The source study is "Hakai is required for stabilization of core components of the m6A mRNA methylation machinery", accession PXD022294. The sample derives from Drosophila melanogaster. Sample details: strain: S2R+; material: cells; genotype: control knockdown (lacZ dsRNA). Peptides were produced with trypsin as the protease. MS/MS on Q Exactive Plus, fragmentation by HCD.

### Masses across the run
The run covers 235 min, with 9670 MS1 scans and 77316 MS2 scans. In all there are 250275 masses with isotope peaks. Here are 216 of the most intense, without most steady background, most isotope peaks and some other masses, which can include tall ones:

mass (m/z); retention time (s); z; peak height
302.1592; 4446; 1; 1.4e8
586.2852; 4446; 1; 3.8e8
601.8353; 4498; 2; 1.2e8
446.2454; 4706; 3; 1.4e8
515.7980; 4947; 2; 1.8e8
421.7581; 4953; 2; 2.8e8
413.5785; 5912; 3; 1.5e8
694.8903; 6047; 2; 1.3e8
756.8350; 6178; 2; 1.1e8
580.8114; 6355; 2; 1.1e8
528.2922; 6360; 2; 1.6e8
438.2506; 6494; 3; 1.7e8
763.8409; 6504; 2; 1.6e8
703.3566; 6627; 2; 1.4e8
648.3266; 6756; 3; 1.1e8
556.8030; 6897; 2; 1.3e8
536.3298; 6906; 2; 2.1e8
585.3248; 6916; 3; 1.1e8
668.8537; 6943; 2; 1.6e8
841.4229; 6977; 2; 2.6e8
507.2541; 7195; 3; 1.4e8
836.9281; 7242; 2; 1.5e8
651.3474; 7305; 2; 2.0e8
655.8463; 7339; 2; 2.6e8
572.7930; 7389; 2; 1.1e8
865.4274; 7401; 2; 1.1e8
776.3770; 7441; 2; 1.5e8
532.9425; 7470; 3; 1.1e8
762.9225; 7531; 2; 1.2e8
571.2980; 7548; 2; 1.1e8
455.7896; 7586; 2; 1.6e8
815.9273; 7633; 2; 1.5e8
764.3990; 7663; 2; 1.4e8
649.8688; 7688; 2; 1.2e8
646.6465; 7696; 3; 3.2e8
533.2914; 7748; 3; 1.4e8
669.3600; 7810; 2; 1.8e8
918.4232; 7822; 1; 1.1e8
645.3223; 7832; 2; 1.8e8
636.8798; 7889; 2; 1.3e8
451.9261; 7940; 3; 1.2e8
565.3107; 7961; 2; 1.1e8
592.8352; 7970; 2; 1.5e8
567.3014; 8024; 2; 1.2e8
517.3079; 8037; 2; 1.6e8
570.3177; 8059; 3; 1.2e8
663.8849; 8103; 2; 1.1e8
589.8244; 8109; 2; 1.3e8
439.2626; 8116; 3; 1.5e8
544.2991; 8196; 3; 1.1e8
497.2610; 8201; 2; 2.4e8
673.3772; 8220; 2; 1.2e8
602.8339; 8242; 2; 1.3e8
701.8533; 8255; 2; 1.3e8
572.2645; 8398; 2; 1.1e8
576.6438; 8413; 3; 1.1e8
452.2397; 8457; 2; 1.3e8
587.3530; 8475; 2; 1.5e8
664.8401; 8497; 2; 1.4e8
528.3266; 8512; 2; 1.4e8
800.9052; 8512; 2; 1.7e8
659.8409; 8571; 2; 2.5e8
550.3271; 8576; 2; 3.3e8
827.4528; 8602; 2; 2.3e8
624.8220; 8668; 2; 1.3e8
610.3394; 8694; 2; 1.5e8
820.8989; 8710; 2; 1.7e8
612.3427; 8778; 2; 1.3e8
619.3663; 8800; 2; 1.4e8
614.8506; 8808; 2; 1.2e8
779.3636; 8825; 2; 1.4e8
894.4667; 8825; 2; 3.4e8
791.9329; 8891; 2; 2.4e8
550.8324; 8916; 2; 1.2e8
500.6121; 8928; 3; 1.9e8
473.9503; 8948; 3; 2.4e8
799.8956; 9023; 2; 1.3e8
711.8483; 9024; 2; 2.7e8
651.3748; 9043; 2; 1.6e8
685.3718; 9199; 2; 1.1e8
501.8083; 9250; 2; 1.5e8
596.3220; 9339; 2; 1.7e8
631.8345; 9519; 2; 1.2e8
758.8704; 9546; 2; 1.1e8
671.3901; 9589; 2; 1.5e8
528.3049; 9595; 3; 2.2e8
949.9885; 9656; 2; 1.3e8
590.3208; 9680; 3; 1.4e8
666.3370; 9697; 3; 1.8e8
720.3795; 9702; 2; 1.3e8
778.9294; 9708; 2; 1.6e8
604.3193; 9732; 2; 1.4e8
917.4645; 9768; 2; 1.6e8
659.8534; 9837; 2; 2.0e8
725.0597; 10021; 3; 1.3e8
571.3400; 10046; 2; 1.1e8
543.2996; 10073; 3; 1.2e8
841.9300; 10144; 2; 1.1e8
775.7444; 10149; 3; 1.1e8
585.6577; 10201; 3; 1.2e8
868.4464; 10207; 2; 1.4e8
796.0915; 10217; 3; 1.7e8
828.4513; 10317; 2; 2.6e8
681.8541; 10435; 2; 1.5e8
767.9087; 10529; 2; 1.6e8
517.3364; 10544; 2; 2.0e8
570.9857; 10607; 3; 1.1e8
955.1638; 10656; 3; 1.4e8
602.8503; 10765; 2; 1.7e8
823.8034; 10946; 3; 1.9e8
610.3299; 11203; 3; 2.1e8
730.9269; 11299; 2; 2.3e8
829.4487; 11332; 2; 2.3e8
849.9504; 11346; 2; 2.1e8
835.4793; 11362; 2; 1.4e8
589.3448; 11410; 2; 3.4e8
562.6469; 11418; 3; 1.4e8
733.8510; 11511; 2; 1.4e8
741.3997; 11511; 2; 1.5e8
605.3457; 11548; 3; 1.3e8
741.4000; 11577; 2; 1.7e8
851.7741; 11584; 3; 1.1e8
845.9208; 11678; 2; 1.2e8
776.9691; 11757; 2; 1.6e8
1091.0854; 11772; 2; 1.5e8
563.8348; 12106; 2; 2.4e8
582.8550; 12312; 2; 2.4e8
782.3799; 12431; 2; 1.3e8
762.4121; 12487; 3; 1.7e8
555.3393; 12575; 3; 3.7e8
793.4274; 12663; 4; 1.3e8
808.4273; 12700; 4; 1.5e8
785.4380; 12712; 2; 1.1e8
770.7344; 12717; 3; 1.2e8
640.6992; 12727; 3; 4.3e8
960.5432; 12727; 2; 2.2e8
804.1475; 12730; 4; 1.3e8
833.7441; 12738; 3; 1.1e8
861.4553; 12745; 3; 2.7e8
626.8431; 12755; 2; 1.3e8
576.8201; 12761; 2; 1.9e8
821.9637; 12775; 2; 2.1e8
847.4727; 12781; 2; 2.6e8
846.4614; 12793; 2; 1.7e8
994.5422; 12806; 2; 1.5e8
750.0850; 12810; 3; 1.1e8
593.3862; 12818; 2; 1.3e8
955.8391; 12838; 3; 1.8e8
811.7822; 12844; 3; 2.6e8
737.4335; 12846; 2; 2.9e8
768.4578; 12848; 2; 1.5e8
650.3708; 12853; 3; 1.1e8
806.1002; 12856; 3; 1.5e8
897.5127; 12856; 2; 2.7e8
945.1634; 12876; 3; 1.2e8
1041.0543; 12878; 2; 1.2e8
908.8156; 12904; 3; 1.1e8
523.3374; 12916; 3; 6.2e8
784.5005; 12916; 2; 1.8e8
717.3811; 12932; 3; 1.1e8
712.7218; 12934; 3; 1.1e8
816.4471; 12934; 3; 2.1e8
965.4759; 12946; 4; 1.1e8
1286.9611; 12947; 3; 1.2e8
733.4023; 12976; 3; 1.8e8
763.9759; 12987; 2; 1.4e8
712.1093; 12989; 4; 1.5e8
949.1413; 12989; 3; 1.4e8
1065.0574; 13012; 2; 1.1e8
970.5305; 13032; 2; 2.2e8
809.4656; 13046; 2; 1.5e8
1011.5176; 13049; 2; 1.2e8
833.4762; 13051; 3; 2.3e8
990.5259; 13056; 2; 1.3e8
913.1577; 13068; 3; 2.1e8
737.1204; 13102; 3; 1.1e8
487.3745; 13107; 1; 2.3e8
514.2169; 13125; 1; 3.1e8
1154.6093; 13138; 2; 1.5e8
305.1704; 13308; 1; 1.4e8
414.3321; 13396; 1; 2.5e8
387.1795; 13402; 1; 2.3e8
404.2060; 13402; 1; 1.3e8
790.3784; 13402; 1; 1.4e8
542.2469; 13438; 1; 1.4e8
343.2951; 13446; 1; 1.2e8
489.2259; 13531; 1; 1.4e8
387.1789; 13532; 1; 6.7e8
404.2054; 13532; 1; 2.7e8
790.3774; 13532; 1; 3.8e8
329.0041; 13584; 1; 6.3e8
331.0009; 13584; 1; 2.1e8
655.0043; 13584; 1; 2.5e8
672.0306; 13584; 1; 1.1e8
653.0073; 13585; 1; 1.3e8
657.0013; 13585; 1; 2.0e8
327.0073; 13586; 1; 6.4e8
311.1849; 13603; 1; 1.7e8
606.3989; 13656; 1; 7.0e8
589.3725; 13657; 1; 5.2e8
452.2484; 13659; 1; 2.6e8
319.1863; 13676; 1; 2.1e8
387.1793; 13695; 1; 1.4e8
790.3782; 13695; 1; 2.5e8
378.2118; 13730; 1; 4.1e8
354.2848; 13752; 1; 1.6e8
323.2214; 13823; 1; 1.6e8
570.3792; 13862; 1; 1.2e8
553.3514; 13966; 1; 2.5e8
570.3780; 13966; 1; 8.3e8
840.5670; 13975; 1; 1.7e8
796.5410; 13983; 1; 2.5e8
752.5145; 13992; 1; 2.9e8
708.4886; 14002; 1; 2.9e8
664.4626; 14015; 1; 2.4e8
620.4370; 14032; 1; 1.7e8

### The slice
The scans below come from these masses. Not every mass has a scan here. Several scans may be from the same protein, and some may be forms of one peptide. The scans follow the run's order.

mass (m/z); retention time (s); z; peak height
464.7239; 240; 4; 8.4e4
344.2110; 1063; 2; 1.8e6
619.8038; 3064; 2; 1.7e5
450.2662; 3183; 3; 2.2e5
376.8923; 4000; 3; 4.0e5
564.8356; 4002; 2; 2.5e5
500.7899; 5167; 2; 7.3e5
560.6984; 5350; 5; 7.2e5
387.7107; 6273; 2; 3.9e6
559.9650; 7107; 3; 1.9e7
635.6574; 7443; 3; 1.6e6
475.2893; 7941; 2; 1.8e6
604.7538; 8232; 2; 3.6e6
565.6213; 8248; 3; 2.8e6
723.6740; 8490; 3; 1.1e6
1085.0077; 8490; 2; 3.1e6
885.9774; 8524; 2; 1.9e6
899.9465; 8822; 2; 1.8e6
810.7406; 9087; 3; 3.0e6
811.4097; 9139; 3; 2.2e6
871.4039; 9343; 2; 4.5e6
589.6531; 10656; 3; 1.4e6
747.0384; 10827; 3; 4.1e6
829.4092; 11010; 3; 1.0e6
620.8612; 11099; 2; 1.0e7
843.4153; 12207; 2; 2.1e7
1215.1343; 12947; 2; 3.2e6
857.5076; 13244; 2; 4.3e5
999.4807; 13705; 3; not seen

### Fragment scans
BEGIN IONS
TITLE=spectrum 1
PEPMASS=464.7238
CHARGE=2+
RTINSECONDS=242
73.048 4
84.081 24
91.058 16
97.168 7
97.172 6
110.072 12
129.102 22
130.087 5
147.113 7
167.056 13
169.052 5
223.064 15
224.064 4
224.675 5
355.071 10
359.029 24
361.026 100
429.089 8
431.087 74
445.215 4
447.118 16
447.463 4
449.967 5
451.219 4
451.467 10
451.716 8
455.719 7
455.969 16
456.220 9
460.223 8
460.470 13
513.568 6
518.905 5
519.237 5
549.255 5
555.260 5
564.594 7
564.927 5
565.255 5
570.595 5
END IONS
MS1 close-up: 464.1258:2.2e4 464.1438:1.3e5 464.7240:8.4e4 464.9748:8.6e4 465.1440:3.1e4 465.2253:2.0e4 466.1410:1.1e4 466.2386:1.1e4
Plausible peptides: no peptide assigned

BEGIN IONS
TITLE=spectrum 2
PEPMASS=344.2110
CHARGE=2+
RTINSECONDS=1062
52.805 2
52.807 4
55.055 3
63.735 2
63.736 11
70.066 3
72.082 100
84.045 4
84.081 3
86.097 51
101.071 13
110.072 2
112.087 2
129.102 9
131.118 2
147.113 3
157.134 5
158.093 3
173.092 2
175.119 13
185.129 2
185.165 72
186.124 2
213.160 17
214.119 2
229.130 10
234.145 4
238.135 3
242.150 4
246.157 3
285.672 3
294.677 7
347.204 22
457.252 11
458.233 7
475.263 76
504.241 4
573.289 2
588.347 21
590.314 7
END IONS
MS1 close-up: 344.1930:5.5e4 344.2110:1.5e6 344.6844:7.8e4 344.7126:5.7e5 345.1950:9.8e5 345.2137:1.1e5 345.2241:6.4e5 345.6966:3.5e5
Plausible peptides:
1) VIVSGGR, toss-up, 55%
Peak identities: 72.082 [imm(V)]; 86.097 [imm(L/I)]; 112.087 [imm(R-NH3)]; 158.093 [y1-NH3]; 175.119 [y1]; 185.165 [a2]; 213.160 [b2]; 229.130 [y5-H2O 2+]; 238.135 [y5 2+]; 285.672 [y6-H2O 2+]; 294.677 [y6 2+]; 457.252 [y5-H2O]; 458.233 [y5-NH3]; 475.263 [y5]; 588.347 [y6]

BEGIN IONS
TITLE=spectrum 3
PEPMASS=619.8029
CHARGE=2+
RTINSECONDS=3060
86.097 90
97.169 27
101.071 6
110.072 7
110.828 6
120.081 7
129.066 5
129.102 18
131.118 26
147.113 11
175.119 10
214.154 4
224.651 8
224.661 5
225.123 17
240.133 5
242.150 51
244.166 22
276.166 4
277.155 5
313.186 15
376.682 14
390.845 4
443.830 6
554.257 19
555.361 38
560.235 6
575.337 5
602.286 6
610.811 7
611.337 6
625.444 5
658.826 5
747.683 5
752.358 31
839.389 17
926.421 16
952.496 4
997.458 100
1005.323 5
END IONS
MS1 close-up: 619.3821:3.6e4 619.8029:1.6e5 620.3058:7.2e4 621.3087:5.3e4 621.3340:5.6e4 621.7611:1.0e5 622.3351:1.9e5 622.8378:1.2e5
Plausible peptides:
1) IQASSPSYETR, near certain, 99%
Peak identities: 86.097 [imm(L/I)]; 101.071 [imm(Q)]; 175.119 [y1]; 214.154 [a2]; 225.123 [b2-NH3]; 242.150 [b2]; 276.166 [y2]; 313.186 [b3]; 376.682 [y6 2+]; 554.257 [y10-H2O 2+]; 752.358 [y6]; 839.389 [y7]; 926.421 [y8]; 997.458 [y9]

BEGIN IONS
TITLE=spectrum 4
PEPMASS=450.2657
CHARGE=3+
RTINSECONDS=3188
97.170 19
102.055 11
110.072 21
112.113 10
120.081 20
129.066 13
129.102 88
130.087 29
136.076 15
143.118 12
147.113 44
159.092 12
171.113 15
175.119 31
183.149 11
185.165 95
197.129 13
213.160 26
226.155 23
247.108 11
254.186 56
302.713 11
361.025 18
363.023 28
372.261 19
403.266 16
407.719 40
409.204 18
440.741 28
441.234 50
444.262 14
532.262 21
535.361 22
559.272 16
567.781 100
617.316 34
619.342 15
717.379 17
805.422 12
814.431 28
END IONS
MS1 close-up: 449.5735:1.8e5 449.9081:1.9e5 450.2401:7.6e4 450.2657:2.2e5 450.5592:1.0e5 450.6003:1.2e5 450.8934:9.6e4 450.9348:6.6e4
Plausible peptides: unknown

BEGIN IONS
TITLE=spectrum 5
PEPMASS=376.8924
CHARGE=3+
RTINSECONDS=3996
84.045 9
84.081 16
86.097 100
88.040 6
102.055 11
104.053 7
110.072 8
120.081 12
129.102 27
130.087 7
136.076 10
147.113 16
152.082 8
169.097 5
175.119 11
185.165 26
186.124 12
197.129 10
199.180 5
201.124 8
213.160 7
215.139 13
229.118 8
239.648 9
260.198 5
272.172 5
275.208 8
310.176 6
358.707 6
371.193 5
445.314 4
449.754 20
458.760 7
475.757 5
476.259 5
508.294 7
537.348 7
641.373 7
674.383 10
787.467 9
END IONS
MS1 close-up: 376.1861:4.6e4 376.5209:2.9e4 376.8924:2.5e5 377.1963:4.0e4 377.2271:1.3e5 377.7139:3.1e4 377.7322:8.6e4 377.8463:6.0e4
Plausible peptides:
1) IVELNDAVKK, near certain, 99%
Peak identities: 84.045 [imm(E-H2O)]; 84.081 [imm(K-NH3)]; 86.097 [imm(L/I)]; 88.040 [imm(D)]; 102.055 [imm(E)]; 129.102 [y1-H2O]; 130.087 [y1-NH3]; 147.113 [y1]; 185.165 [a2]; 201.124 [int VE-CO]; 213.160 [b2]; 229.118 [int VE]; 275.208 [y2]; 445.314 [y4]; 449.754 [y8-H2O 2+]; 458.760 [y8 2+]; 508.294 [y9 2+]; 674.383 [y6]; 787.467 [y7]

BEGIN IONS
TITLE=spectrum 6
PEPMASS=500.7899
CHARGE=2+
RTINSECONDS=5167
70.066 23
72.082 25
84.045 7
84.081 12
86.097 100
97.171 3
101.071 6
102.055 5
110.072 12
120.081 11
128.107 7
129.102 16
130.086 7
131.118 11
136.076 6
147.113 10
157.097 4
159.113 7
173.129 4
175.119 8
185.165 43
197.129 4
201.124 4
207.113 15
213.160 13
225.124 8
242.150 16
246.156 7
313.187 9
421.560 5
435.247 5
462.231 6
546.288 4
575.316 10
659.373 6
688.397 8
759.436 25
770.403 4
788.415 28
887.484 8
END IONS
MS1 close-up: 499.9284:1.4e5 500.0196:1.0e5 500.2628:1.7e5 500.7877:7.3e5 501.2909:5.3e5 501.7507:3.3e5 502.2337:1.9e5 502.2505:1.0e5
Plausible peptides:
1) LQAIISEAR, very likely, 85%
Peak identities: 84.045 [imm(E-H2O)]; 86.097 [imm(L/I)]; 101.071 [imm(Q)]; 102.055 [imm(E)]; 173.129 [int IS-CO]; 175.119 [y1]; 201.124 [int IS]; 225.124 [b2-NH3]; 242.150 [b2]; 246.156 [y2]; 313.187 [b3]; 435.247 [y8-H2O 2+]; 462.231 [y4]; 575.316 [y5]; 688.397 [y6]; 759.436 [y7]

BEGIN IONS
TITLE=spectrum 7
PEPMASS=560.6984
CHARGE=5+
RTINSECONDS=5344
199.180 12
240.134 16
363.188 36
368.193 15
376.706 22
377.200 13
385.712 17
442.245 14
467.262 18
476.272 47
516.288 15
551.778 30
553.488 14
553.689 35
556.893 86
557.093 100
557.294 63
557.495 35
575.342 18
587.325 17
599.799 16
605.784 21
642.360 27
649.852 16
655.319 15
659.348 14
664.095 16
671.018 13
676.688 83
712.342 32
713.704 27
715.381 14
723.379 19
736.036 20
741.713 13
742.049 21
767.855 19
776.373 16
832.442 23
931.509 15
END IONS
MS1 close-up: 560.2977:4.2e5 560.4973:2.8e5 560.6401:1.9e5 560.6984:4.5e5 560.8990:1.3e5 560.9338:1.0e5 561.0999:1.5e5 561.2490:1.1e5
Plausible peptides: no confident match

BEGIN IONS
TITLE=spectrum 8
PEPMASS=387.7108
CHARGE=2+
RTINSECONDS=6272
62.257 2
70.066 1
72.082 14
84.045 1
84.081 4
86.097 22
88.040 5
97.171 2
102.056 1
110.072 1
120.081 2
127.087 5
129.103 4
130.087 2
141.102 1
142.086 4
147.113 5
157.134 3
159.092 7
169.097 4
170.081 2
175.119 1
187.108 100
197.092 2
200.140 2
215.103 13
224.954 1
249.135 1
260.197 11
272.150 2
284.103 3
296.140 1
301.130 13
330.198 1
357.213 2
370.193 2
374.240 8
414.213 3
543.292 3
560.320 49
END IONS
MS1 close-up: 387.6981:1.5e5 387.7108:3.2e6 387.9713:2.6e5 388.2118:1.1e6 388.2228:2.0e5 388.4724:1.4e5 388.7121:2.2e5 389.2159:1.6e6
Plausible peptides: no confident match

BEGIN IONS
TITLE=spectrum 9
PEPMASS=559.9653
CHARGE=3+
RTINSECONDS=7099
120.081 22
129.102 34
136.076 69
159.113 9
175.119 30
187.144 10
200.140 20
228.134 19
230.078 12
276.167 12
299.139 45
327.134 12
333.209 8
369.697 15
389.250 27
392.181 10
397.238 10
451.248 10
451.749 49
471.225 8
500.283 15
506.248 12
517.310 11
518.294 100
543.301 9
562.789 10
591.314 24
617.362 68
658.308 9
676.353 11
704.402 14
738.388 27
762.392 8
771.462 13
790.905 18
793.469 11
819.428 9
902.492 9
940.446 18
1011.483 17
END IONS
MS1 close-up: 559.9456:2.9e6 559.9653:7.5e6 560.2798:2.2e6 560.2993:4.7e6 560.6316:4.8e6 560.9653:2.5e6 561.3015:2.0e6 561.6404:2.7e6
Plausible peptides:
1) SSVTVMSQIQELVTR, toss-up, 45%
2) KTQRYRPGANTTER, long shot, 10%
Another sequence also explains some of the peaks.
Peak identities for the first candidate: 175.119 [y1]; 276.167 [y2]; 617.362 [y5]

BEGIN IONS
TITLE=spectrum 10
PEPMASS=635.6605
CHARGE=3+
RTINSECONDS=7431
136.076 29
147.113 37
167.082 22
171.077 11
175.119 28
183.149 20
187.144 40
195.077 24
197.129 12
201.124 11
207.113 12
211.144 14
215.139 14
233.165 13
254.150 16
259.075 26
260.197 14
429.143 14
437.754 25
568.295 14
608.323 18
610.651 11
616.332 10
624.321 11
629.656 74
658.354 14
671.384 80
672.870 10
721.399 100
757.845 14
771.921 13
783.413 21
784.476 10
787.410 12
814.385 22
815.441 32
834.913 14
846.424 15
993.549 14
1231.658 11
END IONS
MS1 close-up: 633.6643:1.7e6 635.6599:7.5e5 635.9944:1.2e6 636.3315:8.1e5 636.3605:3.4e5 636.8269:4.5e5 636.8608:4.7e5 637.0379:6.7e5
Plausible peptides:
1) QM(ox)STPIELDDRETLIK, near certain, 99%
Peak identities: 147.113 [y1]; 183.149 [int PI-CO]; 187.144 [y3 2+]; 197.129 [int TL-H2O]; 211.144 [int PI]; 215.139 [int TL]; 259.075 [b2-NH3]; 260.197 [y2]; 437.754 [y7 2+]; 568.295 [int PIELD]; 616.332 [y10 2+]; 629.656 [prec-H2O 3+]; 672.870 [y11 2+]; 721.399 [y12 2+]; 757.845 [b13-H2O 2+]; 771.921 [y13 2+]; 814.385 [b14-H2O 2+]; 815.441 [y14 2+]; 1231.658 [y10]

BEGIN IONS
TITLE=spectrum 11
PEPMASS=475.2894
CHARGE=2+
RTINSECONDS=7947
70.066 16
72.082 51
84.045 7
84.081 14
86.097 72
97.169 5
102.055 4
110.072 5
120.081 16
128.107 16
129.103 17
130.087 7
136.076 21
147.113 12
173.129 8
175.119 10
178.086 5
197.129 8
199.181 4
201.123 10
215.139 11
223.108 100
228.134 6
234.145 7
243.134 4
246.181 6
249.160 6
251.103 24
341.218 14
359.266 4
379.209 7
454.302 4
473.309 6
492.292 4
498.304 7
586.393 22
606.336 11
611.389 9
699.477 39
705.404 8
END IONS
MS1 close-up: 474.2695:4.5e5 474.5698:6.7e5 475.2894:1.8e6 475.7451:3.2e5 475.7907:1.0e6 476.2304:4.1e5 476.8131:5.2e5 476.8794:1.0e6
Plausible peptides:
1) SYILNIVK, near certain, 99%
Peak identities: 72.082 [imm(V)]; 84.081 [imm(K-NH3)]; 86.097 [imm(L/I)]; 129.103 [y1-H2O]; 130.087 [y1-NH3]; 136.076 [imm(Y)]; 147.113 [y1]; 223.108 [a2]; 228.134 [int LN]; 246.181 [y2]; 251.103 [b2]; 341.218 [int ILN]; 359.266 [y3]; 454.302 [int ILNI]; 473.309 [y4]; 586.393 [y5]; 699.477 [y6]
Probably co-isolated: ELVNLGFR, 2+, precursor 474.27. Ions: 175.119 [y1]; 243.134 [b2]; 379.209 [y3]; 492.292 [y4]; 606.336 [y5]; 705.404 [y6]

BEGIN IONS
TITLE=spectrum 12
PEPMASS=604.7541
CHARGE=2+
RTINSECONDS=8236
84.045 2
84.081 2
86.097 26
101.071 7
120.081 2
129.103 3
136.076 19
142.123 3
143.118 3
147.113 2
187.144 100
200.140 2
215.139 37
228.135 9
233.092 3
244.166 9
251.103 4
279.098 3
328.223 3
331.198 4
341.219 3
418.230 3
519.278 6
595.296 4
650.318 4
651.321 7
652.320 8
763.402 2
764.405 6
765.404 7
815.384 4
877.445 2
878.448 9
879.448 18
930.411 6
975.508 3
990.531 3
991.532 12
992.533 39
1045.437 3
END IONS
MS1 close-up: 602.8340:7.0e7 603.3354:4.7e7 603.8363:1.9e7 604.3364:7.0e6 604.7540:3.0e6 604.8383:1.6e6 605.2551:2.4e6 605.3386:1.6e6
Plausible peptides:
1) YDDGYSWFR, very likely, 90%
Peak identities: 120.081 [imm(F)]; 136.076 [imm(Y)]; 251.103 [a2]; 279.098 [b2]; 595.296 [y4]; 815.384 [y6]; 930.411 [y7]; 1045.437 [y8]

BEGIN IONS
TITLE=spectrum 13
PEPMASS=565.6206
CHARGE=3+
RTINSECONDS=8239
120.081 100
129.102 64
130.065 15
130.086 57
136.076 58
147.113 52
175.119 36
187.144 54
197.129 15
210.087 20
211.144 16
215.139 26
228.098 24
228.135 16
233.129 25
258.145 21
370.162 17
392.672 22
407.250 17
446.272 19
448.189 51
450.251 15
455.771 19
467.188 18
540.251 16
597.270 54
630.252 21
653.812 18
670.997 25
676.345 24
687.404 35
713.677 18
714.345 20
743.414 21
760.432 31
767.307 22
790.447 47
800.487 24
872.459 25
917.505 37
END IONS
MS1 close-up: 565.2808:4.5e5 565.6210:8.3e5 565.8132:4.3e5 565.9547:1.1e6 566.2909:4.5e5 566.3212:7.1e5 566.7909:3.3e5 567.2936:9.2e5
Plausible peptides: unassigned

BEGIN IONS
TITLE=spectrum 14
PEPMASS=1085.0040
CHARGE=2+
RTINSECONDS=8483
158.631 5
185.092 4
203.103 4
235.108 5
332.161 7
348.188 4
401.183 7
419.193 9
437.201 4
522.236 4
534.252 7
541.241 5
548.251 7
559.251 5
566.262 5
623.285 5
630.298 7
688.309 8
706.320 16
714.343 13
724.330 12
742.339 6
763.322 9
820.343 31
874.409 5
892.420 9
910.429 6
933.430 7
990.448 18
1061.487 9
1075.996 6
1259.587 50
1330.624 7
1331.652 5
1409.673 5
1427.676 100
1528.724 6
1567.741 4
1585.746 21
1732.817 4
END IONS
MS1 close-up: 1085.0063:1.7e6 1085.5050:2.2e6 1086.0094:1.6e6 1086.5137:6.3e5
Plausible peptides:
1) TTFSFGTPAPTAGIGGGDADNSK, near certain, 99%
Peak identities: 185.092 [b2-H2O]; 203.103 [b2]; 235.108 [int FS]; 332.161 [b3-H2O]; 348.188 [y3]; 419.193 [b4-H2O]; 437.201 [b4]; 522.236 [y12-H2O 2+]; 534.252 [y5]; 566.262 [b5-H2O]; 623.285 [b6-H2O]; 630.298 [y14 2+]; 714.343 [y16 2+]; 724.330 [b7-H2O]; 742.339 [b7]; 763.322 [y8]; 820.343 [y9]; 892.420 [b9-H2O]; 910.429 [b9]; 933.430 [y10]; 990.448 [y11]; 1061.487 [y12]; 1075.996 [prec-H2O 2+]; 1259.587 [y14]; 1330.624 [y15]; 1331.652 [b14-H2O]; 1409.673 [y16-H2O]; 1427.676 [y16]; 1528.724 [y17]; 1567.741 [y18-H2O]; 1585.746 [y18]; 1732.817 [y19]

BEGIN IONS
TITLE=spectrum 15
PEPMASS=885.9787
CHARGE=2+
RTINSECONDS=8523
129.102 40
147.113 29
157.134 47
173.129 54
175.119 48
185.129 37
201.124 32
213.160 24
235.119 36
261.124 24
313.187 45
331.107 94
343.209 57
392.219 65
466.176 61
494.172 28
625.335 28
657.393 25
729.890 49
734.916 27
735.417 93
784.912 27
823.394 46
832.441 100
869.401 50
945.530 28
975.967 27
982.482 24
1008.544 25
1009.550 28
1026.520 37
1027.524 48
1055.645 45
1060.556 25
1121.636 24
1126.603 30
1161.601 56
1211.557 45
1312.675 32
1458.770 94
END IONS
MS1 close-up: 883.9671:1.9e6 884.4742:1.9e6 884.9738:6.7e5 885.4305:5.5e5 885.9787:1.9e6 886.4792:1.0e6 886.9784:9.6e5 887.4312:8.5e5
Plausible peptides: no confident match

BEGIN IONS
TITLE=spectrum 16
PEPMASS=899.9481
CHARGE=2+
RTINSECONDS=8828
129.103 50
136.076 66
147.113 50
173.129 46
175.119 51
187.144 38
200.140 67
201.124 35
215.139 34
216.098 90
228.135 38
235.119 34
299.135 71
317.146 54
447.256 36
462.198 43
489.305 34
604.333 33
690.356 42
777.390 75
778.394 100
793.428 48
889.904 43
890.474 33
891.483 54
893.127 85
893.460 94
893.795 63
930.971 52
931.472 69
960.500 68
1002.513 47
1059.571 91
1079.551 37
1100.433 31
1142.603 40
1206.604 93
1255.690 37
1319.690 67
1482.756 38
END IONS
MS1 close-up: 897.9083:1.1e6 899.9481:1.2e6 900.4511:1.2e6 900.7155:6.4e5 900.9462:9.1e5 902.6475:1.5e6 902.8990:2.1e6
Plausible peptides:
1) SQTYLM(ox)VENLDTQLK, near certain, 99%
Peak identities: 129.103 [y1-H2O]; 136.076 [imm(Y)]; 147.113 [y1]; 216.098 [b2]; 299.135 [b3-H2O]; 317.146 [b3]; 462.198 [b4-H2O]; 489.305 [y4]; 604.333 [y5]; 960.500 [y8]; 1059.571 [y9]; 1142.603 [y10-CH4SO]; 1206.604 [y10]; 1255.690 [y11-CH4SO]; 1319.690 [y11]; 1482.756 [y12]

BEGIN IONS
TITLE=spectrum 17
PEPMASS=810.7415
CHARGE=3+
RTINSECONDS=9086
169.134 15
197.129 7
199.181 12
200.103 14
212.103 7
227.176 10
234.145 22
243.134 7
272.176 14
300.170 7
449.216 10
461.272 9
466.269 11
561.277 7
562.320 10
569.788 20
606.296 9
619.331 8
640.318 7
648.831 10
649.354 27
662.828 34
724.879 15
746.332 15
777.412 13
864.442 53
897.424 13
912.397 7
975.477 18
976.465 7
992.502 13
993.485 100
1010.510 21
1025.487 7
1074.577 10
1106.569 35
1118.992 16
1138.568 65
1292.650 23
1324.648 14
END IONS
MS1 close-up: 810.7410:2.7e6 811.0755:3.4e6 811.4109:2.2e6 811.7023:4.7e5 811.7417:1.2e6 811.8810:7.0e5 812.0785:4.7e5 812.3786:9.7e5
Plausible peptides:
1) ILNAHM(ox)NSLQWIESQSTNISK, near certain, 99%
Peak identities: 199.181 [a2]; 227.176 [b2]; 234.145 [y2]; 243.134 [int IE]; 272.176 [int WI-CO]; 300.170 [int WI]; 449.216 [b8 2+]; 461.272 [y4]; 561.277 [b10-NH3 2+]; 562.320 [y5]; 569.788 [b10 2+]; 649.354 [y6]; 662.828 [b11 2+]; 777.412 [y7]; 864.442 [y8]; 897.424 [b8]; 975.477 [y9-H2O]; 976.465 [y9-NH3]; 992.502 [b9-H2O]; 993.485 [y9]; 1010.510 [b9]; 1074.577 [b10-CH4SO]; 1106.569 [y10]; 1138.568 [b10]; 1292.650 [y11]; 1324.648 [b11]

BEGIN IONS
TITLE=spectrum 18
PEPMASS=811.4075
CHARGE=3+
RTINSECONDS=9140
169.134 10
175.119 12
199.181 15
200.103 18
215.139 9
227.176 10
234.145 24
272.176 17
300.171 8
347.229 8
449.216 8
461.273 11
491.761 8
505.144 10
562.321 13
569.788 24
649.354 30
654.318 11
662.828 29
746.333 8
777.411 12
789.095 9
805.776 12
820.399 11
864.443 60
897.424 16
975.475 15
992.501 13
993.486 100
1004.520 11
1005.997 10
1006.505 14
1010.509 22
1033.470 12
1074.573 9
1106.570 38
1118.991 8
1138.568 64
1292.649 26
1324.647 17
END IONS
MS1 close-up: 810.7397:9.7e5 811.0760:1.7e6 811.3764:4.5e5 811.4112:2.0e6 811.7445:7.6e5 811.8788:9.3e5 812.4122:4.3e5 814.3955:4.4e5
Plausible peptides:
1) ILNAHM(ox)NSLQWIESQSTNISK with an M+2 precursor, very likely, 95%
Peak identities: 199.181 [a2]; 227.176 [b2]; 234.145 [y2]; 272.176 [int WI-CO]; 300.171 [int WI]; 347.229 [y3]; 449.216 [b8 2+]; 461.273 [y4]; 562.321 [y5]; 569.788 [b10 2+]; 649.354 [y6]; 654.318 [b11-NH3 2+]; 662.828 [b11 2+]; 777.411 [y7]; 864.443 [y8]; 897.424 [b8]; 975.475 [y9-H2O]; 992.501 [b9-H2O]; 993.486 [y9]; 1010.509 [b9]; 1074.573 [b10-CH4SO]; 1106.570 [y10]; 1138.568 [b10]; 1292.649 [y11]; 1324.647 [b11]

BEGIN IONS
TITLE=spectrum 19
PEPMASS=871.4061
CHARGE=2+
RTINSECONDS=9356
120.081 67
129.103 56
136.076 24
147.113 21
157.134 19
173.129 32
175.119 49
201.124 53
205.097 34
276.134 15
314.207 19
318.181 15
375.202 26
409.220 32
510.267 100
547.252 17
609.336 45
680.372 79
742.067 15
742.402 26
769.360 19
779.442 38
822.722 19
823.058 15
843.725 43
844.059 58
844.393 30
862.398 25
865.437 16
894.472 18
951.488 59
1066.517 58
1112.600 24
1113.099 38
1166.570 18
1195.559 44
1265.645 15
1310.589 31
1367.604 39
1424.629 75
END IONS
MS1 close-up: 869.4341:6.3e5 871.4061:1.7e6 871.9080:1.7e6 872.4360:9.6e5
Plausible peptides:
1) FGLGGDEDGDVAVTSFR, near certain, 99%
Peak identities: 120.081 [imm(F)]; 173.129 [int VT-CO]; 175.119 [y1]; 201.124 [int VT]; 205.097 [b2]; 318.181 [b3]; 375.202 [b4]; 409.220 [y3]; 510.267 [y4]; 547.252 [b6]; 609.336 [y5]; 680.372 [y6]; 769.360 [y15 2+]; 779.442 [y7]; 862.398 [prec-H2O 2+]; 894.472 [y8]; 951.488 [y9]; 1066.517 [y10]; 1195.559 [y11]; 1310.589 [y12]; 1367.604 [y13]; 1424.629 [y14]

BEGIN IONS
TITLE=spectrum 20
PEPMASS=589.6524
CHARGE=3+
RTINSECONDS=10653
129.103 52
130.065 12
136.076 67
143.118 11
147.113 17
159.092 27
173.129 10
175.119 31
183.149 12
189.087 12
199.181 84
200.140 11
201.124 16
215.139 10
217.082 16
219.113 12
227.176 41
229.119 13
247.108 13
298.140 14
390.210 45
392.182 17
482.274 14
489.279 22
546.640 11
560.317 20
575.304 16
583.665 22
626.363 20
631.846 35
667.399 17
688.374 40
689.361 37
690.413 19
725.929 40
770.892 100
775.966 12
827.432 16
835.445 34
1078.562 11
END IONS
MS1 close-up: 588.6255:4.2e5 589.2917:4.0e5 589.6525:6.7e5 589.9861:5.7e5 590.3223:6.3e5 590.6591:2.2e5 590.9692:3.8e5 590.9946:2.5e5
Plausible peptides:
1) LLYDLADKFGAAVGASR, near certain, 99%
Peak identities: 136.076 [imm(Y)]; 175.119 [y1]; 199.181 [a2]; 201.124 [int DL-CO]; 227.176 [b2]; 229.119 [int DL]; 390.210 [y4]; 392.182 [int LYD]; 482.274 [y10 2+]; 489.279 [y5]; 560.317 [y6]; 575.304 [y12 2+]; 631.846 [y13 2+]; 688.374 [y8]; 770.892 [y15 2+]; 827.432 [y16 2+]; 835.445 [y9]; 1078.562 [y11]

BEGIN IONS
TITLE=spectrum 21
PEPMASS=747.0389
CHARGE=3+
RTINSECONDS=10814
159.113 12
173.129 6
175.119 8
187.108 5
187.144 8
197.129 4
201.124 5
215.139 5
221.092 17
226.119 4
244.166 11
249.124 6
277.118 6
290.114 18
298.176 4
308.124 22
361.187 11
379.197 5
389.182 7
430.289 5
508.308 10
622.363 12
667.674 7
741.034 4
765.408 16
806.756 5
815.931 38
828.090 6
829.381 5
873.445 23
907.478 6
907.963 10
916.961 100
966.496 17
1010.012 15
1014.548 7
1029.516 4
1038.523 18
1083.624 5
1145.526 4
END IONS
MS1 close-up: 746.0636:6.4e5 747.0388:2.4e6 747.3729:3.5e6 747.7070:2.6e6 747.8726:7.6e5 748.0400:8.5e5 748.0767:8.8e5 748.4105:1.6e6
Plausible peptides:
1) YGSVSDTGNDLDLLFPDRVR, near certain, 99%
Peak identities: 159.113 [int SV-CO]; 175.119 [y1]; 187.108 [int SV]; 221.092 [b2]; 290.114 [b3-H2O]; 308.124 [b3]; 389.182 [b4-H2O]; 430.289 [y3]; 508.308 [y8 2+]; 622.363 [y10 2+]; 741.034 [prec-H2O 3+]; 765.408 [y13 2+]; 815.931 [y14 2+]; 873.445 [y15 2+]; 907.963 [y16-H2O 2+]; 916.961 [y16 2+]; 966.496 [y17 2+]; 1010.012 [y18 2+]; 1029.516 [y19-H2O 2+]; 1038.523 [y19 2+]

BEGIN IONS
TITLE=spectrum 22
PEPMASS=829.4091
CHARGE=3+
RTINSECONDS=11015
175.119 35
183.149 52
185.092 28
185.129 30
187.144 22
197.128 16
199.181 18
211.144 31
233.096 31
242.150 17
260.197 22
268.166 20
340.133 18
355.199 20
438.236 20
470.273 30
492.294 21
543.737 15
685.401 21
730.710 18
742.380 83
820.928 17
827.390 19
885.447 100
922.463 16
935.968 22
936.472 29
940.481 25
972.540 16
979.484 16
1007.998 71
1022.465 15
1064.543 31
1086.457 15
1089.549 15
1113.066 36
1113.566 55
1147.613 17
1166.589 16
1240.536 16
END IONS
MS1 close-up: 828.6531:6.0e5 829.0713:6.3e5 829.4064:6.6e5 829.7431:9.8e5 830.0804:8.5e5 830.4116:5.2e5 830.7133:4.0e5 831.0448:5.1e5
Plausible peptides: no reliable match

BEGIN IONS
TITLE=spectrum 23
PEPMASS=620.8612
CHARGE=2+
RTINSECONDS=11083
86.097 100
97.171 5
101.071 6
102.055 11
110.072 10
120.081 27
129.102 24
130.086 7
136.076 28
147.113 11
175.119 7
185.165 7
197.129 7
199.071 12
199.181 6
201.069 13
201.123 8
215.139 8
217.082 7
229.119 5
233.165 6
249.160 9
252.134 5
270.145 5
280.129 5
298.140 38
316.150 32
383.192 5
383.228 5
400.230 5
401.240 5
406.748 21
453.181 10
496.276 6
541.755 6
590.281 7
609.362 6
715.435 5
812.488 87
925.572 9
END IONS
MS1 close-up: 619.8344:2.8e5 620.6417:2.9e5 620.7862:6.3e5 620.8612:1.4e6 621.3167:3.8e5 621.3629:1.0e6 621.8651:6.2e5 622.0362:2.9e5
Plausible peptides:
1) ESVIPGIDILGK, very likely, 90%
Peak identities: 86.097 [imm(L/I)]; 102.055 [a1]; 129.102 [y1-H2O]; 130.086 [y1-NH3]; 147.113 [y1]; 199.071 [b2-H2O]; 201.123 [int ID-CO]; 217.082 [b2]; 229.119 [int ID]; 298.140 [b3-H2O]; 316.150 [b3]; 383.192 [int PGID]; 406.748 [y8 2+]; 496.276 [int PGIDI]; 609.362 [int PGIDIL]; 715.435 [y7]; 812.488 [y8]; 925.572 [y9]

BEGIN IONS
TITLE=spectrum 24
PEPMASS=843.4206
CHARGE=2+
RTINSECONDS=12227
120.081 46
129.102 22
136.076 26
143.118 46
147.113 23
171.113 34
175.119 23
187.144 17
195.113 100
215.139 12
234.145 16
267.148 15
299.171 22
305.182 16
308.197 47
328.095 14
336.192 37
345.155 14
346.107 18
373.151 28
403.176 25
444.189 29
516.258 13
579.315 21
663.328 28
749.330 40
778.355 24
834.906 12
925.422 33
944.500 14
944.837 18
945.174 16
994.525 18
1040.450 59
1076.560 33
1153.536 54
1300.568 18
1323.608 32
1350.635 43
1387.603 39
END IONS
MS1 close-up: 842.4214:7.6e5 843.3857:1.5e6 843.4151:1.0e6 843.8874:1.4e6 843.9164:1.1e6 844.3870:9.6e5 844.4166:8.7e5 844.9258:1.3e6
Plausible peptides: none found
Seems to contain ions of: AVQSM(ox)LDFDFIC(nem)R, 2+, precursor 843.39. Ions: 171.113 [b2]; 175.119 [y1]; 299.171 [b3]; 403.176 [y2]; 516.258 [y3]; 663.328 [y4]; 778.355 [y5]; 925.422 [y6]; 1040.450 [y7]; 1153.536 [y8]; 1300.568 [y9]; 1387.603 [y10]

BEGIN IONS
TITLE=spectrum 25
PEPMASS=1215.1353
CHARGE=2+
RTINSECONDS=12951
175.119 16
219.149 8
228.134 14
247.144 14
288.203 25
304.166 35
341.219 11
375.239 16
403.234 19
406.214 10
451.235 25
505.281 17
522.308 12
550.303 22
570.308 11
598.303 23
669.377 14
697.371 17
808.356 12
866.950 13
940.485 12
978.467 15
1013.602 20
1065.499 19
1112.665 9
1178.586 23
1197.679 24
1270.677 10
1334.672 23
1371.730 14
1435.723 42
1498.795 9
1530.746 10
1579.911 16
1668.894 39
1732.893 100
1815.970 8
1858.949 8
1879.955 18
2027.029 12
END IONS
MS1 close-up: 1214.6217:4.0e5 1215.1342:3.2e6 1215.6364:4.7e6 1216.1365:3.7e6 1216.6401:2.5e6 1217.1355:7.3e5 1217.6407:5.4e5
Plausible peptides:
1) VFGVFFPTVTGVLSGINM(ox)SGDLR, near certain, 99%
Peak identities: 175.119 [y1]; 219.149 [a2]; 228.134 [int IN]; 247.144 [b2]; 288.203 [y2]; 304.166 [b3]; 375.239 [a4]; 403.234 [b4]; 451.235 [int FGVF]; 522.308 [a5]; 550.303 [b5]; 669.377 [a6]; 697.371 [b6]; 808.356 [y7]; 866.950 [y17 2+]; 940.485 [y18 2+]; 978.467 [y9]; 1065.499 [y10]; 1178.586 [y11]; 1270.677 [y13-CH4SO]; 1334.672 [y13]; 1371.730 [y14-CH4SO]; 1435.723 [y14]; 1668.894 [y17-CH4SO]; 1732.893 [y17]; 1815.970 [y18-CH4SO]; 1879.955 [y18]; 2027.029 [b20]

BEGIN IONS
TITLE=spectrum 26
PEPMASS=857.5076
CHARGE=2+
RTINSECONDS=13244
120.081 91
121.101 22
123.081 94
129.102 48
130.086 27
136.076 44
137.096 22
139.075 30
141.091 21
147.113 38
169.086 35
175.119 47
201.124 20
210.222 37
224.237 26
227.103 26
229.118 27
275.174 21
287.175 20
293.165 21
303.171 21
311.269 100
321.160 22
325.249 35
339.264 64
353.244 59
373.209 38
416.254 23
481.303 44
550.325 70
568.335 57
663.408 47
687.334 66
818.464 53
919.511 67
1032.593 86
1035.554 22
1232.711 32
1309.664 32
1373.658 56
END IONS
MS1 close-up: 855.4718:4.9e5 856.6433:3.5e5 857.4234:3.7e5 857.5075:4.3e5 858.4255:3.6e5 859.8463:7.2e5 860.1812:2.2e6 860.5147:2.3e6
Plausible peptides: unassigned

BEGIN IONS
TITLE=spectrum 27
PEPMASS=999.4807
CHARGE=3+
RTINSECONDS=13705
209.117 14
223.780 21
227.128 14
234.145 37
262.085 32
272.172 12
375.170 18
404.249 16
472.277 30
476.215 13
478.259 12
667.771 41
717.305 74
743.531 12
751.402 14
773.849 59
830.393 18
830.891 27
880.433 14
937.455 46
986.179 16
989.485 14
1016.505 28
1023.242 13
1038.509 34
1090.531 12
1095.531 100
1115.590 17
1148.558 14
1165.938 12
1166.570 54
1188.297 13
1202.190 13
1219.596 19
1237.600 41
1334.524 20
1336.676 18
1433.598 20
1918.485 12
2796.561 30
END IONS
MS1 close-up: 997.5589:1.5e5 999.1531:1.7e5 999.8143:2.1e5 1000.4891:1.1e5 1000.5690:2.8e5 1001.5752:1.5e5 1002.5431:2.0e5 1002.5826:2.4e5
Plausible peptides: no peptide assigned
Seems to contain ions of: NM(ox)ITGTSQADC(nem)AVLIVAAGTGEFEAGISK, 3+, precursor 999.15. Ions: 234.145 [y2]; 262.085 [b2]; 375.170 [b3]; 404.249 [y4]; 476.215 [b4]; 751.402 [y7]; 1038.509 [y10]; 1095.531 [y11]; 1166.570 [y12]; 1237.600 [y13]; 1336.676 [y14]; 1433.598 [b13]

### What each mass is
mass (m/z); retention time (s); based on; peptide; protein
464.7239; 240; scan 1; no label; -
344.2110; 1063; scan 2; VIVSGGR (uncertain); wal, if the peptide is right
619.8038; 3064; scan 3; IQASSPSYETR; EG:8D8.3
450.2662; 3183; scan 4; no label; -
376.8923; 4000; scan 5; IVELNDAVKK; Nup62
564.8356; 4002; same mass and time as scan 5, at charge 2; IVELNDAVKK; Nup62
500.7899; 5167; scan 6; LQAIISEAR; -
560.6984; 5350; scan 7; no label; -
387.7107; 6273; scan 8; no label; -
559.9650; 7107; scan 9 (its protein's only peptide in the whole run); SSVTVMSQIQELVTR (only a guess); LD06050p (Q8SZY7), if the peptide is right (rests on one peptide)
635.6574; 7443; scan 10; QM(ox)STPIELDDRETLIK; CCT4
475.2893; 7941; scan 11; SYILNIVK; CCT4
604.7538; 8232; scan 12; YDDGYSWFR; EG:8D8.3
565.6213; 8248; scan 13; no label; -
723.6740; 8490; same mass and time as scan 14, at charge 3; TTFSFGTPAPTAGIGGGDADNSK; Nup62
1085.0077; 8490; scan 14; TTFSFGTPAPTAGIGGGDADNSK; Nup62
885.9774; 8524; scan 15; no label; -
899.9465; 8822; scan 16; SQTYLM(ox)VENLDTQLK; Nup62
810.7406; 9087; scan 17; ILNAHM(ox)NSLQWIESQSTNISK; Nup62
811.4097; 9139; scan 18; ILNAHM(ox)NSLQWIESQSTNISK with an M+2 precursor; Nup62
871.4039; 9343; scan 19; FGLGGDEDGDVAVTSFR; EG:8D8.3
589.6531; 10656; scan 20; LLYDLADKFGAAVGASR; wal
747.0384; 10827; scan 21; YGSVSDTGNDLDLLFPDRVR; EG:8D8.3
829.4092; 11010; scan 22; no label; -
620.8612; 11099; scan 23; ESVIPGIDILGK; EG:8D8.3
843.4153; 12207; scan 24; no label; -
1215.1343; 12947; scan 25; VFGVFFPTVTGVLSGINM(ox)SGDLR; EG:8D8.3
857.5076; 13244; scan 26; no label; -
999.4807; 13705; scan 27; no label; -

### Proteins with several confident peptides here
- Scans 3, 12, 19, 21, 23 and 25: 6 peptides of Solute carrier family 12 member 8 (EG:8D8.3, O46100). These scans cover residues 21-37, 280-311, 394-405, 474-484 and 486-505 of its 712 residues.
- Scans 5, 14, 16, 17 and 18: 4 peptides of Nuclear pore glycoprotein p62 (Nup62, Q7JXF5). These scans cover residues 46-68, 254-263, 307-321 and 353-373 of its 394 residues.
- Scans 10 and 11: 2 peptides of T-complex protein 1 subunit delta (CCT4, Q9VK69). These scans cover residues 143-158 and 275-282 of its 533 residues.